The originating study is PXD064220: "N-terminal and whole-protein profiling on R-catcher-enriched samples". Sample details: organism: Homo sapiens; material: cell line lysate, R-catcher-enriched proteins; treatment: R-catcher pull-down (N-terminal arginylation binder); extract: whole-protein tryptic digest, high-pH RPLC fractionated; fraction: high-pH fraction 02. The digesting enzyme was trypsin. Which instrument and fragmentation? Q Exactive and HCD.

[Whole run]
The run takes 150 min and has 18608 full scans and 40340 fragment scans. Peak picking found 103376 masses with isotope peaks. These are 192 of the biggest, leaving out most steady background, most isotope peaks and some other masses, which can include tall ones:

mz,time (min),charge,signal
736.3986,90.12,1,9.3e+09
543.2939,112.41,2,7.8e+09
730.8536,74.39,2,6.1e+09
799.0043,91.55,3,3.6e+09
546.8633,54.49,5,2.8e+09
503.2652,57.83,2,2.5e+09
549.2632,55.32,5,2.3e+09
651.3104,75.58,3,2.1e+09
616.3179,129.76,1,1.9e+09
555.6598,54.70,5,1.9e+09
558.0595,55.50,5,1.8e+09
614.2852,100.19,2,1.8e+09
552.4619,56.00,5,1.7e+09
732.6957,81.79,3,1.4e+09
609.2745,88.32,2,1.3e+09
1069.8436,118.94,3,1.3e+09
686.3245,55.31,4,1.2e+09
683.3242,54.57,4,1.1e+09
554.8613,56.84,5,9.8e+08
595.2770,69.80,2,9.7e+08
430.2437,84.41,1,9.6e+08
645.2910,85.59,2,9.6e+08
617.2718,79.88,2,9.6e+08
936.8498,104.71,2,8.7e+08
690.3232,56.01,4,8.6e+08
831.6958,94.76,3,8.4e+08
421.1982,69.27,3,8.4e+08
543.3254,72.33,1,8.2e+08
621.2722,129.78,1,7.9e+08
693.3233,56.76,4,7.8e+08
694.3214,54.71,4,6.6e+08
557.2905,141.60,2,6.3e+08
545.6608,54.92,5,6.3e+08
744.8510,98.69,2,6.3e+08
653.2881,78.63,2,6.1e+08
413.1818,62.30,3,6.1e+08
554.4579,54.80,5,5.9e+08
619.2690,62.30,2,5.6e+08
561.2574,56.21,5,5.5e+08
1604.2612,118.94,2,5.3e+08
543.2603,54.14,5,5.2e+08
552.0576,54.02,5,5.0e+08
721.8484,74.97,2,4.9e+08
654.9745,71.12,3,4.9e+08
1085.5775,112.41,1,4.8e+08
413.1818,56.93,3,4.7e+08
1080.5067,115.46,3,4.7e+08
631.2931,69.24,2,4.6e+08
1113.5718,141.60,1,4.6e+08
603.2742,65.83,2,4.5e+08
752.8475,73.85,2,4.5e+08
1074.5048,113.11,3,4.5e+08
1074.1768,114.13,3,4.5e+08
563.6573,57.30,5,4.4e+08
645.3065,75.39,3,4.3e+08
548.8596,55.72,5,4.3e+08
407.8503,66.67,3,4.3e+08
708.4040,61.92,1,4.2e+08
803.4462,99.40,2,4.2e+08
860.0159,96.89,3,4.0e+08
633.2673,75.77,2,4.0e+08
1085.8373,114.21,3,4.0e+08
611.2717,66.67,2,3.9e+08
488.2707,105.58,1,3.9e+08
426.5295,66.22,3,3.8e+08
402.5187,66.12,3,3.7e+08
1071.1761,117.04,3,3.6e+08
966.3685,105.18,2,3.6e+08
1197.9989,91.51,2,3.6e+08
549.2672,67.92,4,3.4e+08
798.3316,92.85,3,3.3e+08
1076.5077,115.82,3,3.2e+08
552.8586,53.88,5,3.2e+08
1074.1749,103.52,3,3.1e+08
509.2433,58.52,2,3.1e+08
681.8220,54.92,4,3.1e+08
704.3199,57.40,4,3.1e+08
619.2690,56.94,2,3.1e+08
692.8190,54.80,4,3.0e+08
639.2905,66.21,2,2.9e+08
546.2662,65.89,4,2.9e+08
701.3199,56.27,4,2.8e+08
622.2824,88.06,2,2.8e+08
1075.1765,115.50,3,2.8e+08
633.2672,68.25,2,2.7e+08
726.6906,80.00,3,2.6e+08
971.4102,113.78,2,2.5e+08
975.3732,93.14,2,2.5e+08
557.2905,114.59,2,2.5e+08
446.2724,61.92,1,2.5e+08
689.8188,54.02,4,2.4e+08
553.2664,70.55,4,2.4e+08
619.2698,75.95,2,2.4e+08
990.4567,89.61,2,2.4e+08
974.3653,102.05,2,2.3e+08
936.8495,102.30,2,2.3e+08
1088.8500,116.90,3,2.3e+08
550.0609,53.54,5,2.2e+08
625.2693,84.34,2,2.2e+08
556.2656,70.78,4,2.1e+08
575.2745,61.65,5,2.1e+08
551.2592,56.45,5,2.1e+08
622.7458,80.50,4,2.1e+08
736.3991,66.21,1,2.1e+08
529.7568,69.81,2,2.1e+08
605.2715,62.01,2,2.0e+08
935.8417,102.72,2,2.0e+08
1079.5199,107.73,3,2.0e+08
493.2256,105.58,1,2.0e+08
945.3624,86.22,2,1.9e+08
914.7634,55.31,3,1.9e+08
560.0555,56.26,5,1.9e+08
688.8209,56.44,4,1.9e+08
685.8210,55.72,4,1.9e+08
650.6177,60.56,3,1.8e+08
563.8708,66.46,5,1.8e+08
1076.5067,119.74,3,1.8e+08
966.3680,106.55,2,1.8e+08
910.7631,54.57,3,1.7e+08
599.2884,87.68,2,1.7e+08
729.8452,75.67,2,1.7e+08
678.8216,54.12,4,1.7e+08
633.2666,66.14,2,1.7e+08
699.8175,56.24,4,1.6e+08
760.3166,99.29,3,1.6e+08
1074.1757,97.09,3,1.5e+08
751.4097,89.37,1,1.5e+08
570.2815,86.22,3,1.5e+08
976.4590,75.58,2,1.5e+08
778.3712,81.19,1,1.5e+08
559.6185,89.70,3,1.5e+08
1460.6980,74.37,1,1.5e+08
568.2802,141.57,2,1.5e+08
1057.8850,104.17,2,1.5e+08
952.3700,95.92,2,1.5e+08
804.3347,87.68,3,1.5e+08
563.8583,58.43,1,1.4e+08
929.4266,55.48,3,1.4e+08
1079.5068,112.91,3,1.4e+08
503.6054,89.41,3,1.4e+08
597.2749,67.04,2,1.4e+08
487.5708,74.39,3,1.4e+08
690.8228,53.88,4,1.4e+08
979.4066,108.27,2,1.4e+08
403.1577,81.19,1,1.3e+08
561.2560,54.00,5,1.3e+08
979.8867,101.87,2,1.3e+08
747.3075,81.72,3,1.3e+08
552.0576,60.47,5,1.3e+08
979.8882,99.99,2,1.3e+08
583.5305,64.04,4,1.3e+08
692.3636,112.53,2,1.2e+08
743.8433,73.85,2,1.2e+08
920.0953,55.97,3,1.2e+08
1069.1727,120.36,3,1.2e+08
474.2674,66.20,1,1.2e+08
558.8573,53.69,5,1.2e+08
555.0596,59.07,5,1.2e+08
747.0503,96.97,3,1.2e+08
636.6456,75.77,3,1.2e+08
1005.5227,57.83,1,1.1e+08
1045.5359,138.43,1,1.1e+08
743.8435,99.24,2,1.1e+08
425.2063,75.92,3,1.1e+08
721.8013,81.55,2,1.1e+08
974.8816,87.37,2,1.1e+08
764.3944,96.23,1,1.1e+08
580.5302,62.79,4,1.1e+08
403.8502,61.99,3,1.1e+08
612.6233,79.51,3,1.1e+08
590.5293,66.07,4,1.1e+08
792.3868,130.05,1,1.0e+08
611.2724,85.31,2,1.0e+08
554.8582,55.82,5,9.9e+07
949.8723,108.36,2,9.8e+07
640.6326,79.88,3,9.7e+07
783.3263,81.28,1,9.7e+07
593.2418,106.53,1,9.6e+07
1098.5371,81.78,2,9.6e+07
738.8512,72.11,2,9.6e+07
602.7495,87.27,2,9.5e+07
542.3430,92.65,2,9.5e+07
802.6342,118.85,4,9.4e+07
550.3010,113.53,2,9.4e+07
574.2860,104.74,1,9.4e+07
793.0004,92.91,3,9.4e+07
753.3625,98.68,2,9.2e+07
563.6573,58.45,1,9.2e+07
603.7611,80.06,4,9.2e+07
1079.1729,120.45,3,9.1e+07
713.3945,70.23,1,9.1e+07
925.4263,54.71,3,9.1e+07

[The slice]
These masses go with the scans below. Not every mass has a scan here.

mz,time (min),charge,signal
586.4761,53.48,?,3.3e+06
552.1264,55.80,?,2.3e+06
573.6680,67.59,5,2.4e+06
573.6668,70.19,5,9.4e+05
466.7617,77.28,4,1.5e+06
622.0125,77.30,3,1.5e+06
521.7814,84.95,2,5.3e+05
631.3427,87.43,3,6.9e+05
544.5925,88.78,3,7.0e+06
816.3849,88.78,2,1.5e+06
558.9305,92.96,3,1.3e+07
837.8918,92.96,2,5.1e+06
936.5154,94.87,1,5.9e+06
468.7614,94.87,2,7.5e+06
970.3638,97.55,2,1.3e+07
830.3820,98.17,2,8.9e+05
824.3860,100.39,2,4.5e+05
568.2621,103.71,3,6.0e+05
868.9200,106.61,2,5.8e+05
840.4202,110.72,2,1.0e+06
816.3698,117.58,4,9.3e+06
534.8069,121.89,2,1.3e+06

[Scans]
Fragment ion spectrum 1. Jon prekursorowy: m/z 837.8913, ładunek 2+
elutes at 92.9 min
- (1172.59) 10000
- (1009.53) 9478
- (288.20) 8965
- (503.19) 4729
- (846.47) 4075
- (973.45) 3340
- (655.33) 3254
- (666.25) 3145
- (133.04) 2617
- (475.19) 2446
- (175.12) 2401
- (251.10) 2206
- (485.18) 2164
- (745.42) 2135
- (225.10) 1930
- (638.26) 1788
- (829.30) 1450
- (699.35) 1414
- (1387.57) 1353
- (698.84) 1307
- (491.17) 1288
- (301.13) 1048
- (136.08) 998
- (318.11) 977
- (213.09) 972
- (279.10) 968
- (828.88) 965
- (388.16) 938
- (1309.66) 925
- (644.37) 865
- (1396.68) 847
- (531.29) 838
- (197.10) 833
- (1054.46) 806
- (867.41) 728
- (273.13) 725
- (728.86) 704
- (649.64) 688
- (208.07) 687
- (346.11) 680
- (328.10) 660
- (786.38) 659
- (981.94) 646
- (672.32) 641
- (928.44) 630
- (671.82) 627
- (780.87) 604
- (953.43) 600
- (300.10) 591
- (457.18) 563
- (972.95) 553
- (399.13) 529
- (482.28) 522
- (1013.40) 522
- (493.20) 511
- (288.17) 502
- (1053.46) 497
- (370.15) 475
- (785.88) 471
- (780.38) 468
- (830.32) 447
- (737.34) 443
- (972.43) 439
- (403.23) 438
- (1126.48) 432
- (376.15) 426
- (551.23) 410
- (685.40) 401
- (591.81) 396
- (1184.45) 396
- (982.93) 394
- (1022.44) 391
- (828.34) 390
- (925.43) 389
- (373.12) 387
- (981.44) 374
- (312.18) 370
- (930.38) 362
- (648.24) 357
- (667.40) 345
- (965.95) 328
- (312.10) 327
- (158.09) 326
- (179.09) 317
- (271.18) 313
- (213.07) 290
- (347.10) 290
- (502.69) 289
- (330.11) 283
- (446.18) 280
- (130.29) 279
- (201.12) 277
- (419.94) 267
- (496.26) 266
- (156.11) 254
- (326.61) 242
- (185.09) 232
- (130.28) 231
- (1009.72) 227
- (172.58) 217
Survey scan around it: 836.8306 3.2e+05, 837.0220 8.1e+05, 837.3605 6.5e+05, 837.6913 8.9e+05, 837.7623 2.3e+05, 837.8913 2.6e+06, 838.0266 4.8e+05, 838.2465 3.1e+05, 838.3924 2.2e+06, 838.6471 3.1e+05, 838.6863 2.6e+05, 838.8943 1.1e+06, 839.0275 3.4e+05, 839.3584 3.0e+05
Match: DYSHYYTTIQDLR [confident]
Assignments: {"136.08": "imm(Y)", "158.09": "y1-NH3", "175.12": "y1", "197.10": "internal SH-CO", "225.10": "internal SH", "251.10": "a2", "271.18": "y2-NH3", "273.13": "internal HY-CO", "279.10": "b2", "288.20": "y2", "301.13": "internal HY", "370.15": "internal YSH-H2O", "388.16": "internal YSH", "403.23": "y3", "475.19": "a4", "485.18": "b4-H2O", "496.26": "y8-H2O++", "503.19": "b4", "531.29": "y4", "551.23": "internal YSHY", "638.26": "a5", "644.37": "y5", "648.24": "b5-H2O", "655.33": "y10++", "666.25": "b5", "698.84": "y11++", "699.35": "y11++ iso1", "745.42": "y6", "780.38": "y12++", "828.88": "prec-H2O++", "846.47": "y7", "930.38": "b7", "1009.53": "y8", "1013.40": "b8-H2O", "1126.48": "b9-H2O", "1172.59": "y9", "1309.66": "y10", "1387.57": "b11", "1396.68": "y11"}

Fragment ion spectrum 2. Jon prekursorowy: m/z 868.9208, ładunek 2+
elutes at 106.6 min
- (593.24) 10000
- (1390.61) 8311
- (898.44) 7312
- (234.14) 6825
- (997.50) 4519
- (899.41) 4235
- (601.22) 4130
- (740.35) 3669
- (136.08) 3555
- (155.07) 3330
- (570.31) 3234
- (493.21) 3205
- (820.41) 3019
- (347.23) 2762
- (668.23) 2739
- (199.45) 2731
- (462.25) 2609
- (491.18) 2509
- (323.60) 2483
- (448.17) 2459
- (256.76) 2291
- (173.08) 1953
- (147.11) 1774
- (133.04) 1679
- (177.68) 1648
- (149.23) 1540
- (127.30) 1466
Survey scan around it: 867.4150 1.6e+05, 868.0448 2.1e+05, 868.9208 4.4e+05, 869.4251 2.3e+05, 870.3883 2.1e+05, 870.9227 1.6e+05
Match: (+27.99)-DRGEDALIVYDDLSK [likely]
Assignments: {"136.08": "imm(Y)", "147.11": "y1", "234.14": "y2", "347.23": "y3", "462.25": "y4", "601.22": "b5", "740.35": "y6", "997.50": "b9", "1390.61": "b12"}

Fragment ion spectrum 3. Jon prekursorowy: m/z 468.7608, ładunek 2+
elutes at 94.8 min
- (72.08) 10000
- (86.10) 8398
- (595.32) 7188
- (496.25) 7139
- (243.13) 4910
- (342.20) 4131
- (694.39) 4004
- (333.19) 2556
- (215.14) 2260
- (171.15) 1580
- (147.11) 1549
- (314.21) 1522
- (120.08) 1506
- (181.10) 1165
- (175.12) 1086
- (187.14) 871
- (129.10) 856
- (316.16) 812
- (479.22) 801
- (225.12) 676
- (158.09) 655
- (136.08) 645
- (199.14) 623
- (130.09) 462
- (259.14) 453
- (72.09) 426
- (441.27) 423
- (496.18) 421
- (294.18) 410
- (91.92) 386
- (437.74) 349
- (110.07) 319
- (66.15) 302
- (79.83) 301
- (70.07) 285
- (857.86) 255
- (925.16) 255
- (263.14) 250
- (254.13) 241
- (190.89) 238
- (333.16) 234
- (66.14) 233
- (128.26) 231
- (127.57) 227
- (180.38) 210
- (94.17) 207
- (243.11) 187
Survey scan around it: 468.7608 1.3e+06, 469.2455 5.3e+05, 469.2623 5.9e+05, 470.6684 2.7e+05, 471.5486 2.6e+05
Match: (+27.99)-TIVVYGTR [probable]
Assignments: {"72.08": "imm(V)", "86.10": "imm(L/I)", "136.08": "imm(Y)", "158.09": "y1-NH3", "171.15": "internal VV-CO", "175.12": "y1", "199.14": "internal VV", "215.14": "a2", "225.12": "b2-H2O", "243.13": "b2", "259.14": "y2-NH3", "314.21": "a3", "316.16": "y3-NH3", "333.19": "y3", "342.20": "b3", "441.27": "b4", "479.22": "y4-NH3", "496.25": "y4", "595.32": "y5", "694.39": "y6"}

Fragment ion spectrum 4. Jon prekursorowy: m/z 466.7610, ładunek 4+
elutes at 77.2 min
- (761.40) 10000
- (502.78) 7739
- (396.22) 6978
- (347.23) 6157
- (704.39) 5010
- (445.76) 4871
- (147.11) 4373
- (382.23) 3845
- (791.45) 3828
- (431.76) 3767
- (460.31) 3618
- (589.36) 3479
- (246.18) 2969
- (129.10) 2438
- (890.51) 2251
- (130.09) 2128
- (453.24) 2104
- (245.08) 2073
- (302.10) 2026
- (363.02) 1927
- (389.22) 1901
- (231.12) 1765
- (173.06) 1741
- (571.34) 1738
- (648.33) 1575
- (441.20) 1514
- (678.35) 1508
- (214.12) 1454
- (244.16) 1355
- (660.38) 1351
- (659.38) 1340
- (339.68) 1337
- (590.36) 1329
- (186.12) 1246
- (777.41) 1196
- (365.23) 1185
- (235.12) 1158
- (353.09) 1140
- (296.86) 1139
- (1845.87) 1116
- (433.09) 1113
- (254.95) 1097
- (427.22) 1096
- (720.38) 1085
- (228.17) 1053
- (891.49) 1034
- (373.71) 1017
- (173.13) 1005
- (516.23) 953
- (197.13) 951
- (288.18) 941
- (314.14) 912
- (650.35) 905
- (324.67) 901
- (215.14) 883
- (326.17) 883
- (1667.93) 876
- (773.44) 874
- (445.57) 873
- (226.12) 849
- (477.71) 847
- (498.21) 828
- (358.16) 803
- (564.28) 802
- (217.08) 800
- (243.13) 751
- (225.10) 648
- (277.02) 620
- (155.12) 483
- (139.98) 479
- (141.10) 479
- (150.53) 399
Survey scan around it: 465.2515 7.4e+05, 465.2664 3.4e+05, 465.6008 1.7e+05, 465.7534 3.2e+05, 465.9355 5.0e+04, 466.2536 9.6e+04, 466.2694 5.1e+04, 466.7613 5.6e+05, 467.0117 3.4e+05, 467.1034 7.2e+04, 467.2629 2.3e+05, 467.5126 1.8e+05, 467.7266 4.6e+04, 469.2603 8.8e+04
Match: VKHPSEIVNVGDEITVK [confident]
Assignments: {"129.10": "y1-H2O", "130.09": "y1-NH3", "147.11": "y1", "173.06": "internal GD", "186.12": "internal VN-CO", "197.13": "internal IT-H2O", "214.12": "internal VN", "215.14": "internal IT", "217.08": "internal SE", "228.17": "b2", "235.12": "internal HP", "243.13": "internal EI", "245.08": "internal DE", "246.18": "y2", "302.10": "internal GDE", "314.14": "internal PSE", "339.68": "b6++", "347.23": "y3", "358.16": "internal DEI", "365.23": "b3", "396.22": "b7++", "427.22": "internal PSEI", "445.76": "b8++", "460.31": "y4", "502.78": "b9++", "571.34": "y5-H2O", "589.36": "y5", "678.35": "b6", "704.39": "y6", "761.40": "y7", "773.44": "b7-H2O", "791.45": "b7", "890.51": "b8"}

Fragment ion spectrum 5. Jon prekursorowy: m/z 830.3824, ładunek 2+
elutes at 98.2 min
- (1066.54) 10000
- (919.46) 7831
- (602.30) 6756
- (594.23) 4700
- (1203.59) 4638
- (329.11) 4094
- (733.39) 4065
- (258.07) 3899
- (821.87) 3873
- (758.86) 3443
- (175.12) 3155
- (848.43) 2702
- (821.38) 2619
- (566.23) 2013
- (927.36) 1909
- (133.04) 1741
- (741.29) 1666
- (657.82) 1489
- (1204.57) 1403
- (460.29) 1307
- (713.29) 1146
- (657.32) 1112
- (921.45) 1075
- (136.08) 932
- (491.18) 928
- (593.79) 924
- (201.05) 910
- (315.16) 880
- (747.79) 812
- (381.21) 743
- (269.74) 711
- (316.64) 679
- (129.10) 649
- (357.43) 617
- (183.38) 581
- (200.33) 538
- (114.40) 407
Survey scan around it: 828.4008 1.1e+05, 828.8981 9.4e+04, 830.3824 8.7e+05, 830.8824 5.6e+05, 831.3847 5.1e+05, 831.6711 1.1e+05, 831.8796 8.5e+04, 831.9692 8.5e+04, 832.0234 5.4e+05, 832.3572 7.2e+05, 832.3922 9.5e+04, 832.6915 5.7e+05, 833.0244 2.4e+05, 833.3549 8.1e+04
Match: (+27.99)-DGGAQHFADC(+57.02)ITAIR [probable]
Assignments: {"133.04": "imm(C(cam))", "175.12": "y1", "201.05": "b2", "258.07": "b3", "329.11": "b4", "460.29": "y4", "566.23": "a6", "593.79": "y10-NH3++", "594.23": "b6", "602.30": "y10++", "657.32": "y11-H2O++", "657.82": "y11-NH3++", "713.29": "a7", "733.39": "y6", "741.29": "b7", "758.86": "y14++", "821.38": "prec-H2O++", "821.87": "prec-NH3++", "848.43": "y7", "919.46": "y8", "927.36": "b9", "1066.54": "y9", "1203.59": "y10"}

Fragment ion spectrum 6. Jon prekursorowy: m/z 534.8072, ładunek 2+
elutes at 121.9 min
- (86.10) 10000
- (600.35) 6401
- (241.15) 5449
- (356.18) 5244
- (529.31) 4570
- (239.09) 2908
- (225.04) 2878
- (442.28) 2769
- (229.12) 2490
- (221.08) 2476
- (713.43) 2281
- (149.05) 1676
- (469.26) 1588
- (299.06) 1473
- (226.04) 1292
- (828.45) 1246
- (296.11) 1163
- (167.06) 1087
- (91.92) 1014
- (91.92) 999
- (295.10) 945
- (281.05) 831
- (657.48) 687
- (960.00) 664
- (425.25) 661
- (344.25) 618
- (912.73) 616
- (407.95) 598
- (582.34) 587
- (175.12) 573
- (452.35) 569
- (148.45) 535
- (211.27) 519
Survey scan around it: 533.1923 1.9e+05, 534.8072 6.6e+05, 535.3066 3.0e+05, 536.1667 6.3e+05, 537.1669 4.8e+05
Match: (+27.99)-VLDLASPIGR [probable]
Assignments: {"86.10": "imm(L/I)", "175.12": "y1", "229.12": "internal LD", "241.15": "b2", "356.18": "b3", "425.25": "y4-NH3", "442.28": "y4", "469.26": "b4", "529.31": "y5", "582.34": "y6-H2O", "600.35": "y6", "713.43": "y7", "828.45": "y8"}

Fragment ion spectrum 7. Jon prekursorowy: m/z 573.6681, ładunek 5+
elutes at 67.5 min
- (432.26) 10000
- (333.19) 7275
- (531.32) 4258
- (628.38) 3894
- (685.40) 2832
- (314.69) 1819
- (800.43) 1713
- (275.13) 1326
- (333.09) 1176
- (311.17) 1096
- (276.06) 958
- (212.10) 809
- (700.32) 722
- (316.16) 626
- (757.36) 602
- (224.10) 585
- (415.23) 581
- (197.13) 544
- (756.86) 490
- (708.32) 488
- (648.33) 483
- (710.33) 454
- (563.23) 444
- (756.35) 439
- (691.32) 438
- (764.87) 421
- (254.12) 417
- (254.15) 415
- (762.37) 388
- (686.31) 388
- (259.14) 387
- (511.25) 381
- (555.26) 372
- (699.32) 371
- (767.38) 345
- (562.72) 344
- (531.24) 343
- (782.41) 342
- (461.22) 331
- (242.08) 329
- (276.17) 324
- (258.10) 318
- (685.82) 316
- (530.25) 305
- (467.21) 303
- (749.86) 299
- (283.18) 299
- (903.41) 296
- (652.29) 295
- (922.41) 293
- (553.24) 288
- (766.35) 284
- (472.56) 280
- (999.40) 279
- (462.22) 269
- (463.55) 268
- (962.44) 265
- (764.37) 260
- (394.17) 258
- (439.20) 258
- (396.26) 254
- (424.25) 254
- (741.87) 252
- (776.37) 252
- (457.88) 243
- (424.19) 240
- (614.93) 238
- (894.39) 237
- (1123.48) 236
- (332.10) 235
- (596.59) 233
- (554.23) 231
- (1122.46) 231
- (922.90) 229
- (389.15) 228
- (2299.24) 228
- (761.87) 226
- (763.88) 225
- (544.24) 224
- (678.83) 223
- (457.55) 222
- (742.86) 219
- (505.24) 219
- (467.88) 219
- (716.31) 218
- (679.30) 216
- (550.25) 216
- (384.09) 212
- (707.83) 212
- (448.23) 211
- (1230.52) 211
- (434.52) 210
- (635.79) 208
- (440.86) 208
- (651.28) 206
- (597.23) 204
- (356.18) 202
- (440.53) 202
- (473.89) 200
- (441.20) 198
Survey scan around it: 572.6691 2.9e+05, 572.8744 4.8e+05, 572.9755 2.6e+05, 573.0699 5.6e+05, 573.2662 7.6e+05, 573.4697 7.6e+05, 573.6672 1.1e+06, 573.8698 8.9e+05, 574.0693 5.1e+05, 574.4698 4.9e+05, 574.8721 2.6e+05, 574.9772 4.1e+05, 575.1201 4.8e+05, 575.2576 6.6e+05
Match: AQEAPRNM(+15.99)VHPNVIC(+57.02)DGC(+57.02)NGPVVGTR [probable]
Assignments: {"197.13": "internal PV", "212.10": "internal PN", "254.15": "internal GPV", "259.14": "y2-NH3", "276.06": "internal C(+57.02)D", "276.17": "y2", "311.17": "internal PNV", "314.69": "y6++", "316.16": "y3-NH3", "332.10": "internal GC(+57.02)N", "333.09": "internal C(+57.02)DG", "333.19": "y3", "389.15": "internal IC(+57.02)D", "415.23": "y4-NH3", "424.25": "internal PNVI", "432.26": "y4", "531.32": "y5", "628.38": "y6", "685.40": "y7", "767.38": "b7", "782.41": "y8-NH3"}

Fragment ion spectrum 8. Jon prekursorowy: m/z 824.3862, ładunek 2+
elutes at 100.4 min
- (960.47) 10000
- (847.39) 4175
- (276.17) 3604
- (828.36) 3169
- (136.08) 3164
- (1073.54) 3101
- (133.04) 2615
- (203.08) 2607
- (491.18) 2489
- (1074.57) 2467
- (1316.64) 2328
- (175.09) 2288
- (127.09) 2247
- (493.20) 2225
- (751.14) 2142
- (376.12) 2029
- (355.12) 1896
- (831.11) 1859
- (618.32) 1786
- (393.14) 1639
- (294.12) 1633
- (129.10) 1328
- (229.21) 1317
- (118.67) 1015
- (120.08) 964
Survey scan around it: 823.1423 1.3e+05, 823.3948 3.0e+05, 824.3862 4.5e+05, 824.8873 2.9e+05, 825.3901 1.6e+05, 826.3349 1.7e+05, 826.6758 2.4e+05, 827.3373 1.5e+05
Match: AMEDQIINDLNDTR [confident]
Assignments: {"175.09": "a2", "203.08": "b2", "276.17": "y2", "376.12": "internal MED", "618.32": "y5", "847.39": "y7", "960.47": "y8", "1316.64": "y11"}

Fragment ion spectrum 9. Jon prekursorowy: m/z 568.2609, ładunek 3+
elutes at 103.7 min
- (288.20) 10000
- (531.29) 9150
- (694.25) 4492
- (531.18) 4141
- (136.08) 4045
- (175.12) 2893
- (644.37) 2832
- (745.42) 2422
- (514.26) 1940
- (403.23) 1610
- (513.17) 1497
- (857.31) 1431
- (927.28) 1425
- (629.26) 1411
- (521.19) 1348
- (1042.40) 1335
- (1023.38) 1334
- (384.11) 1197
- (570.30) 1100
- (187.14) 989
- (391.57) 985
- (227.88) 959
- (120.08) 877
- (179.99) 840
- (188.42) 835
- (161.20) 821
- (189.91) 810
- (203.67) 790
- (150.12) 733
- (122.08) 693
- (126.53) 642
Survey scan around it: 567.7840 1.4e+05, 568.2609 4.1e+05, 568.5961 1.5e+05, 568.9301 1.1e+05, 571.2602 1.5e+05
Relative to scan 1, this peptide measures about 27.99 Da heavier. The peaks in common include scan 1's y1, y2, y3, y4, y5 and y6. Shifted by that mass: scan 1's b4 to 531.18, b5 to 694.25.
Match: (+27.99)-DYSHYYTTIQDLR [probable]
Assignments: {"136.08": "imm(Y)", "175.12": "y1", "288.20": "y2", "403.23": "y3", "513.17": "b4-H2O", "514.26": "y4-NH3", "531.18": "b4", "531.29": "y4", "644.37": "y5", "694.25": "b5", "745.42": "y6", "857.31": "b6"}

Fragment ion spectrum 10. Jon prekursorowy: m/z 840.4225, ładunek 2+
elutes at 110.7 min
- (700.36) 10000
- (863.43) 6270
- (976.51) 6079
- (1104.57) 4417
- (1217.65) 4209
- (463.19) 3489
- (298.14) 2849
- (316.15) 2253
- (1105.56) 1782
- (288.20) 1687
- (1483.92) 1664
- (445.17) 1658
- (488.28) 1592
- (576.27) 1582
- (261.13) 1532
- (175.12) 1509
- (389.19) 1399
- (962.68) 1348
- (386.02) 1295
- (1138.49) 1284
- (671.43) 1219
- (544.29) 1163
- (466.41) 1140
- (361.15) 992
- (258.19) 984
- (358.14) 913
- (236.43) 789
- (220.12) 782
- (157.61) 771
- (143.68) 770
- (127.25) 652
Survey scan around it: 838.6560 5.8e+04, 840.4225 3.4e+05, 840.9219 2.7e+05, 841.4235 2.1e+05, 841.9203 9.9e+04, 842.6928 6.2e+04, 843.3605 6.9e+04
Match: DSLM(+15.99)LQLYPDAELR [confident]
Assignments: {"175.12": "y1", "261.13": "internal LM(+15.99)", "288.20": "y2", "298.14": "b3-H2O", "316.15": "b3", "445.17": "b4-H2O", "463.19": "b4", "488.28": "y4", "576.27": "b5", "700.36": "y6", "863.43": "y7", "976.51": "y8", "1104.57": "y9", "1217.65": "y10"}

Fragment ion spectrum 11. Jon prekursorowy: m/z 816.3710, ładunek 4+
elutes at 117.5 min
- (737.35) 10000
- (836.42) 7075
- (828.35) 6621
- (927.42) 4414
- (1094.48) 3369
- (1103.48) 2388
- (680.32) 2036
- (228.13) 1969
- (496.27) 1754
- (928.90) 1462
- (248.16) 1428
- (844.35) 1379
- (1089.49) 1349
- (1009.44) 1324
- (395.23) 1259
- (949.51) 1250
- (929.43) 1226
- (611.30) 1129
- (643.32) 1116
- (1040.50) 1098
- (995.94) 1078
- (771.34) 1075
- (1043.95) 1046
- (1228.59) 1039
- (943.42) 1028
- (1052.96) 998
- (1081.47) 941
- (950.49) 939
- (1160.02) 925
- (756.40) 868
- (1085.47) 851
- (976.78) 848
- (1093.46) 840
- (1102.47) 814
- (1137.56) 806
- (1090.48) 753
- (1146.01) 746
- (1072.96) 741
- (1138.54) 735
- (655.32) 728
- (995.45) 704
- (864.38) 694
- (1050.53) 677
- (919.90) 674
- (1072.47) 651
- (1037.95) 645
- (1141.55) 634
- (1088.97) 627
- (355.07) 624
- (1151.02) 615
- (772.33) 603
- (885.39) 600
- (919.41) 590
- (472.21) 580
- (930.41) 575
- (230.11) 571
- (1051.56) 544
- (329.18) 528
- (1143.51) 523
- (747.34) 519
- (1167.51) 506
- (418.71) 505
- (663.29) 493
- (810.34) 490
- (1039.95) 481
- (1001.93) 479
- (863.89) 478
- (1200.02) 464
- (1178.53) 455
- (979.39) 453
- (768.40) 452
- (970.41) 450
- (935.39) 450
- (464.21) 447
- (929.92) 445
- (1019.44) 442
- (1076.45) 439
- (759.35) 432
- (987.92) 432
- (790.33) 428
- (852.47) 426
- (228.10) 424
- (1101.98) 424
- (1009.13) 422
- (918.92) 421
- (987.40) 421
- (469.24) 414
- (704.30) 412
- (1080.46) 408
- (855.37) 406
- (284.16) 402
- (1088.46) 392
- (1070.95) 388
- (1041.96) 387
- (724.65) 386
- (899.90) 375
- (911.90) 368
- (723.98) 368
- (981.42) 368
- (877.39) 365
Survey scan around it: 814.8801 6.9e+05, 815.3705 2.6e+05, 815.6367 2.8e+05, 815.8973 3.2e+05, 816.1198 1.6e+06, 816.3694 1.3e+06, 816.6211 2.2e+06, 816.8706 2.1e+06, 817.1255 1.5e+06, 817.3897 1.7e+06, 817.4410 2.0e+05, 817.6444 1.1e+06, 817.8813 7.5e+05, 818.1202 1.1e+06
Match: no peptide assigned

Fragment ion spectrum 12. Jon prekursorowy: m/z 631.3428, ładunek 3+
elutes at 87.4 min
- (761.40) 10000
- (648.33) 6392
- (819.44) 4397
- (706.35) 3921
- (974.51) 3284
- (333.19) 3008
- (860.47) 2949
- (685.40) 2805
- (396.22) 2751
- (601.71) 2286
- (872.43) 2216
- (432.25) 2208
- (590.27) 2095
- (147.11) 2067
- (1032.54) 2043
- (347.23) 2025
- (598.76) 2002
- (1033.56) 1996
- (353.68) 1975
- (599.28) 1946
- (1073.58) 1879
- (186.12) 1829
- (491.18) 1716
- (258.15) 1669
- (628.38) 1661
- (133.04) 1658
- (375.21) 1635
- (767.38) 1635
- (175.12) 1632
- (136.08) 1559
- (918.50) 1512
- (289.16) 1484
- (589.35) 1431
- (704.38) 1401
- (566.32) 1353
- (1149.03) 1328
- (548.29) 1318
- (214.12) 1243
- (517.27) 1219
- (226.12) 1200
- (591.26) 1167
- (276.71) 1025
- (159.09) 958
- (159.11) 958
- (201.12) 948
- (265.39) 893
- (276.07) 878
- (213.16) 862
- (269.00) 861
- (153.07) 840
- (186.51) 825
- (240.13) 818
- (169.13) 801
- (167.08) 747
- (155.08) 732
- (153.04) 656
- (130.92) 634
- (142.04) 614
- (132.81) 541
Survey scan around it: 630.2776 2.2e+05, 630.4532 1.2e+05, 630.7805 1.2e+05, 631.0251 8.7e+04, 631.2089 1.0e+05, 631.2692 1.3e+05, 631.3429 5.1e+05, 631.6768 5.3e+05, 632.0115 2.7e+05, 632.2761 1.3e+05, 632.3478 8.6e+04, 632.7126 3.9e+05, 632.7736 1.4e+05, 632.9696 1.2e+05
Against scan 4, this peptide measures about 27.99 Da heavier. Shared peaks include that scan's y1, y3, y5, y6 and y7. Moved by the same mass, divided by the ion's charge: that scan's b6 to 706.35, b6++ to 353.68, b7 to 819.44, b8 to 918.50.
Match: (+27.99)-VKHPSEIVNVGDEITVK [likely]
Assignments: {"147.11": "y1", "289.16": "b5++", "347.23": "y3", "353.68": "b6++", "375.21": "b3-H2O", "589.35": "y5", "704.38": "y6", "706.35": "b6", "761.40": "y7", "819.44": "b7", "860.47": "y8", "918.50": "b8", "974.51": "y9", "1032.54": "b9", "1073.58": "y10"}

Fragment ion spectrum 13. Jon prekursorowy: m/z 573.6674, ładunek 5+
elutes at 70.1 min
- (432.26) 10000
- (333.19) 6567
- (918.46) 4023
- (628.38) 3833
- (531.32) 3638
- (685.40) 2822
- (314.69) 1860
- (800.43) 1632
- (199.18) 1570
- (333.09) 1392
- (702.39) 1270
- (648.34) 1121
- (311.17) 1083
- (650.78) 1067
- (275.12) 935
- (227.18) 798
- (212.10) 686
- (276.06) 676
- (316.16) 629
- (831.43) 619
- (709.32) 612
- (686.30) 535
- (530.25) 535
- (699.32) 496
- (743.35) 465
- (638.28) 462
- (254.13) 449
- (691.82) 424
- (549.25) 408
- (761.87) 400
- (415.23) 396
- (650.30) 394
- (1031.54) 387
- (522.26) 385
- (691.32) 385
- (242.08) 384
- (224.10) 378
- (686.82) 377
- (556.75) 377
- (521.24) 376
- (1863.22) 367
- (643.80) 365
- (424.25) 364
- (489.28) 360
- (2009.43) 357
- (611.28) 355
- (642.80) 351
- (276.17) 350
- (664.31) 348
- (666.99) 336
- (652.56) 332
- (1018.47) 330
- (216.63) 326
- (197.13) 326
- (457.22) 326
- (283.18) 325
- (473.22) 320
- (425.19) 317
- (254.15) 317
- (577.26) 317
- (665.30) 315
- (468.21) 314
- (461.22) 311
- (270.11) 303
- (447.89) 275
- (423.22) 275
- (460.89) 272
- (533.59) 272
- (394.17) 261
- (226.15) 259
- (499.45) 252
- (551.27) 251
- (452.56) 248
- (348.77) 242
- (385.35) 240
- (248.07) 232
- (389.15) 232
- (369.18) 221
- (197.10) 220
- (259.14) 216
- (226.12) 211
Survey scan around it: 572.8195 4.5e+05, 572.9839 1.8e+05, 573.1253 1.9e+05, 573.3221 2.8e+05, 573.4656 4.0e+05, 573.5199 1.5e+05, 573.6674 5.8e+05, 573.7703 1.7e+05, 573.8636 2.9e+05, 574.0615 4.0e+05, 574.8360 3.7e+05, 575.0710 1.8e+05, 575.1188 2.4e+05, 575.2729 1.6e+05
The same precursor as scan 7, but 3 min later. Recurring here: scan 7's y2, y3, y4, y5, y6, y6++ and y7.
Match: AQEAPRNM(+15.99)VHPNVIC(+57.02)DGC(+57.02)NGPVVGTR [possible]
Assignments: {"197.13": "internal PV", "212.10": "internal PN", "216.63": "y4++", "248.07": "internal C(+57.02)D-CO", "254.15": "internal GPV", "259.14": "y2-NH3", "276.06": "internal C(+57.02)D", "276.17": "y2", "311.17": "internal PNV", "314.69": "y6++", "316.16": "y3-NH3", "333.09": "internal C(+57.02)DG", "333.19": "y3", "389.15": "internal IC(+57.02)D", "415.23": "y4-NH3", "432.26": "y4", "531.32": "y5", "628.38": "y6", "685.40": "y7", "743.35": "y14-H2O++"}

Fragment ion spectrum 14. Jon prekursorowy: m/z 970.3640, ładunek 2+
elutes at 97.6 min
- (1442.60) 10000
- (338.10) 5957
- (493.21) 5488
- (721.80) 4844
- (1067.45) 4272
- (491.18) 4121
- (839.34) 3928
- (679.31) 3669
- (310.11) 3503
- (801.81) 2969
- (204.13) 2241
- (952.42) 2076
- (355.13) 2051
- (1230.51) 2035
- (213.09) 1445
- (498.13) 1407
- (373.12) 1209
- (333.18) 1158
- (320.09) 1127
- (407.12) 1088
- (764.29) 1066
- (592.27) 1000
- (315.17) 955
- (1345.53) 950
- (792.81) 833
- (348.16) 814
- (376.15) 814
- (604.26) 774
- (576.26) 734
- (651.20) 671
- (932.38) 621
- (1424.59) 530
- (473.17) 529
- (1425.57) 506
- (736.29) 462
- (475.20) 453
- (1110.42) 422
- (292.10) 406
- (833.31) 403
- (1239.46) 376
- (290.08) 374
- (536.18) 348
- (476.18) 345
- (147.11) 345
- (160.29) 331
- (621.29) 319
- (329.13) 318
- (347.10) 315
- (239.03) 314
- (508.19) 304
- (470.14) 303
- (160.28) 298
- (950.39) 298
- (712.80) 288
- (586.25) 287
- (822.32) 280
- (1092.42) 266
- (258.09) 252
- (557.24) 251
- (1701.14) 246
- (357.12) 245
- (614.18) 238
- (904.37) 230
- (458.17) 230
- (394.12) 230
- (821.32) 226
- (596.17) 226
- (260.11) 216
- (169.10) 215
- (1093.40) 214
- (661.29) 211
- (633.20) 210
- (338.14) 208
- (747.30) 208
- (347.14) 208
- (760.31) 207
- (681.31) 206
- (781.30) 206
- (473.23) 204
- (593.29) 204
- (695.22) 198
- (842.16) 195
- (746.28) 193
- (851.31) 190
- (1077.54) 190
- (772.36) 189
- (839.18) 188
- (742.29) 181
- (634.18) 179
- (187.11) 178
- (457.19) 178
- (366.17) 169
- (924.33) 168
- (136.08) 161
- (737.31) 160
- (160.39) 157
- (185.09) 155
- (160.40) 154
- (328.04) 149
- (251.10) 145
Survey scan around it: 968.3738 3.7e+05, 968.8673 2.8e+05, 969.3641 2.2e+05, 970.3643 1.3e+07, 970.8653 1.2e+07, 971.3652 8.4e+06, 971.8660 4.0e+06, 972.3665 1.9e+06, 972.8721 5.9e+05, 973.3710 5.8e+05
Match: C(+47.98)SVC(+57.02)PDYDLC(+57.02)SVC(+57.02)EGK [probable]
Assignments: {"136.08": "imm(Y)", "147.11": "y1", "185.09": "internal PD-CO", "187.11": "y2-NH3", "204.13": "y2", "213.09": "internal PD", "239.03": "b2", "258.09": "internal C(+57.02)P", "260.11": "internal VC(+57.02)", "290.08": "internal C(+57.02)E", "310.11": "a3", "315.17": "y3-H2O", "320.09": "b3-H2O", "329.13": "internal SVC(+57.02)-H2O", "333.18": "y3", "338.10": "b3", "347.10": "internal C(+57.02)EG", "347.14": "internal SVC(+57.02)", "373.12": "internal C(+57.02)PD", "376.15": "internal PDY", "470.14": "a4", "475.20": "y4-H2O", "476.18": "y4-NH3", "491.18": "internal PDYD", "493.21": "y4", "498.13": "b4", "536.18": "internal C(+57.02)PDY", "592.27": "y5", "604.26": "internal PDYDL", "661.29": "y6-H2O", "679.31": "y6", "712.80": "y12-H2O++", "721.80": "y12++", "764.29": "internal PDYDLC(+57.02)", "792.81": "y13-H2O++", "801.81": "y13++", "821.32": "y7-H2O", "839.34": "y7", "952.42": "y8", "1067.45": "y9", "1230.51": "y10", "1345.53": "y11", "1424.59": "y12-H2O", "1425.57": "y12-NH3", "1442.60": "y12"}

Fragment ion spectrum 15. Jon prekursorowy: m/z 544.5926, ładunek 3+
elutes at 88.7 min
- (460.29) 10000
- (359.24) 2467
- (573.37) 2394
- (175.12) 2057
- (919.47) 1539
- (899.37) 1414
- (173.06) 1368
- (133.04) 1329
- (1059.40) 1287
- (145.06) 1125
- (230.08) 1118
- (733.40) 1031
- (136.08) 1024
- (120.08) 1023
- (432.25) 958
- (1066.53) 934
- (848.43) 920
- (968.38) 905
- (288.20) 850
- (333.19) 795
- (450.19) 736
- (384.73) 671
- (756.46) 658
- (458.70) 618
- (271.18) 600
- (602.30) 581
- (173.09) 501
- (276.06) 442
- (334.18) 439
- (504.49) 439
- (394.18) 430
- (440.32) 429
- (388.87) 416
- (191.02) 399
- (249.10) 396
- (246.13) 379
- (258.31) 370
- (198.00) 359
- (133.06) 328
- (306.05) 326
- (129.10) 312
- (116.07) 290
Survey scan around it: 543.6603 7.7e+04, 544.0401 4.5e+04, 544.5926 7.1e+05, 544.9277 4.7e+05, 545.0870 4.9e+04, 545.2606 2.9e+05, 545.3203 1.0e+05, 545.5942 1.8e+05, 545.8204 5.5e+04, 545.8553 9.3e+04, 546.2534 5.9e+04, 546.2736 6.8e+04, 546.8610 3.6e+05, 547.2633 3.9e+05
Relative to scan 5, the neutral mass is about 27.99 Da lighter. The peaks in common include that scan's y1, y4, y6, y7, y8, y9 and y10++. Moved by the same mass: scan 5's b2 to 173.06, b3 to 230.08, b9 to 899.37.
Match: DGGAQHFADC(+57.02)ITAIR [confident]
Assignments: {"120.08": "imm(F)", "133.04": "imm(C(cam))", "145.06": "a2", "173.06": "b2", "173.09": "internal TA", "175.12": "y1", "230.08": "b3", "271.18": "y2-NH3", "276.06": "internal DC(+57.02)", "288.20": "y2", "359.24": "y3", "394.18": "internal GAQH", "450.19": "b9++", "460.29": "y4", "573.37": "y5", "602.30": "y10++", "733.40": "y6", "848.43": "y7", "899.37": "b9", "919.47": "y8", "1059.40": "b10", "1066.53": "y9"}

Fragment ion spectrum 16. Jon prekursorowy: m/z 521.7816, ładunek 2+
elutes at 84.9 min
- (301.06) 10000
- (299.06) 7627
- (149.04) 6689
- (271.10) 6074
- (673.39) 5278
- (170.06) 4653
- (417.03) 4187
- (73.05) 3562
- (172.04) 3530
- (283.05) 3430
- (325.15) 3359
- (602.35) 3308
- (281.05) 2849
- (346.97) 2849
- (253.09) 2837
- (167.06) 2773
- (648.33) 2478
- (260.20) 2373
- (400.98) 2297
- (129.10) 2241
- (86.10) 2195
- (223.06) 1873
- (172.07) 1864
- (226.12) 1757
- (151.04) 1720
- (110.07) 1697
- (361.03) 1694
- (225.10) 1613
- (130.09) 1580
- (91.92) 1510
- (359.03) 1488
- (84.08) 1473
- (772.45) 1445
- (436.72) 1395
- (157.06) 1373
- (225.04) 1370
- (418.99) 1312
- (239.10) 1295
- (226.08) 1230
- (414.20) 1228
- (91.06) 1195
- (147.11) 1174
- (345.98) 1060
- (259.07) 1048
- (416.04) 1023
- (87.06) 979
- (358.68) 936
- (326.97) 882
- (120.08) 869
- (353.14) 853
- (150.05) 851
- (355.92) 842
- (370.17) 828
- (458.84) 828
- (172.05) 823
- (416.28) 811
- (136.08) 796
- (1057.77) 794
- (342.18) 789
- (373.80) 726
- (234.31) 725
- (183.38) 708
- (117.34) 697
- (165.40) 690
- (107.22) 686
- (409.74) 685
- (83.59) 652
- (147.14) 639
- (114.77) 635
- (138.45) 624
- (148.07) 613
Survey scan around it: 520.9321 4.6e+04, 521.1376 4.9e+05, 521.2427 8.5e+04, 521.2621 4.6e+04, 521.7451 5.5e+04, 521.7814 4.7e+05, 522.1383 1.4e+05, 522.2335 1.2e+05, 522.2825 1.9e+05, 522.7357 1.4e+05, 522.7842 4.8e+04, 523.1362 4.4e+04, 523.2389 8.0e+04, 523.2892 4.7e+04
Match: (+27.99)-AGNVAADGVIK [likely]
Assignments: {"84.08": "imm(K-NH3)", "86.10": "imm(L/I)", "87.06": "imm(N)", "129.10": "y1-H2O", "130.09": "y1-NH3", "147.11": "y1", "157.06": "b2", "253.09": "b3-H2O", "260.20": "y2", "271.10": "b3", "353.14": "b4-NH3", "370.17": "b4", "416.28": "y4", "602.35": "y6", "673.39": "y7", "772.45": "y8"}

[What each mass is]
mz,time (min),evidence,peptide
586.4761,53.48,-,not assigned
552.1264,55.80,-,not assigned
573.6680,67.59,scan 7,AQEAPRNM(+15.99)VHPNVIC(+57.02)DGC(+57.02)NGPVVGTR
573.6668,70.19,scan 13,AQEAPRNM(+15.99)VHPNVIC(+57.02)DGC(+57.02)NGPVVGTR (uncertain)
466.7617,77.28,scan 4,VKHPSEIVNVGDEITVK
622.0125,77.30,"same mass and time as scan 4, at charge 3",VKHPSEIVNVGDEITVK
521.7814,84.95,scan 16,(+27.99)-AGNVAADGVIK (uncertain)
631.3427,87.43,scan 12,(+27.99)-VKHPSEIVNVGDEITVK (uncertain)
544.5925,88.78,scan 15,DGGAQHFADC(+57.02)ITAIR
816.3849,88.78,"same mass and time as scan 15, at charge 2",DGGAQHFADC(+57.02)ITAIR
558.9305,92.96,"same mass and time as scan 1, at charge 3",DYSHYYTTIQDLR
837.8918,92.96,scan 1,DYSHYYTTIQDLR
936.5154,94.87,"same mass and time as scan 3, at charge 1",(+27.99)-TIVVYGTR
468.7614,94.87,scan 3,(+27.99)-TIVVYGTR
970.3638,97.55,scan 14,C(+47.98)SVC(+57.02)PDYDLC(+57.02)SVC(+57.02)EGK
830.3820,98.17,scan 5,(+27.99)-DGGAQHFADC(+57.02)ITAIR
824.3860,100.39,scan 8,AMEDQIINDLNDTR
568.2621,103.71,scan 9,(+27.99)-DYSHYYTTIQDLR
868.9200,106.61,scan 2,(+27.99)-DRGEDALIVYDDLSK (uncertain)
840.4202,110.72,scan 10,DSLM(+15.99)LQLYPDAELR
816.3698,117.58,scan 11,not assigned
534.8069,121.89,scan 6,(+27.99)-VLDLASPIGR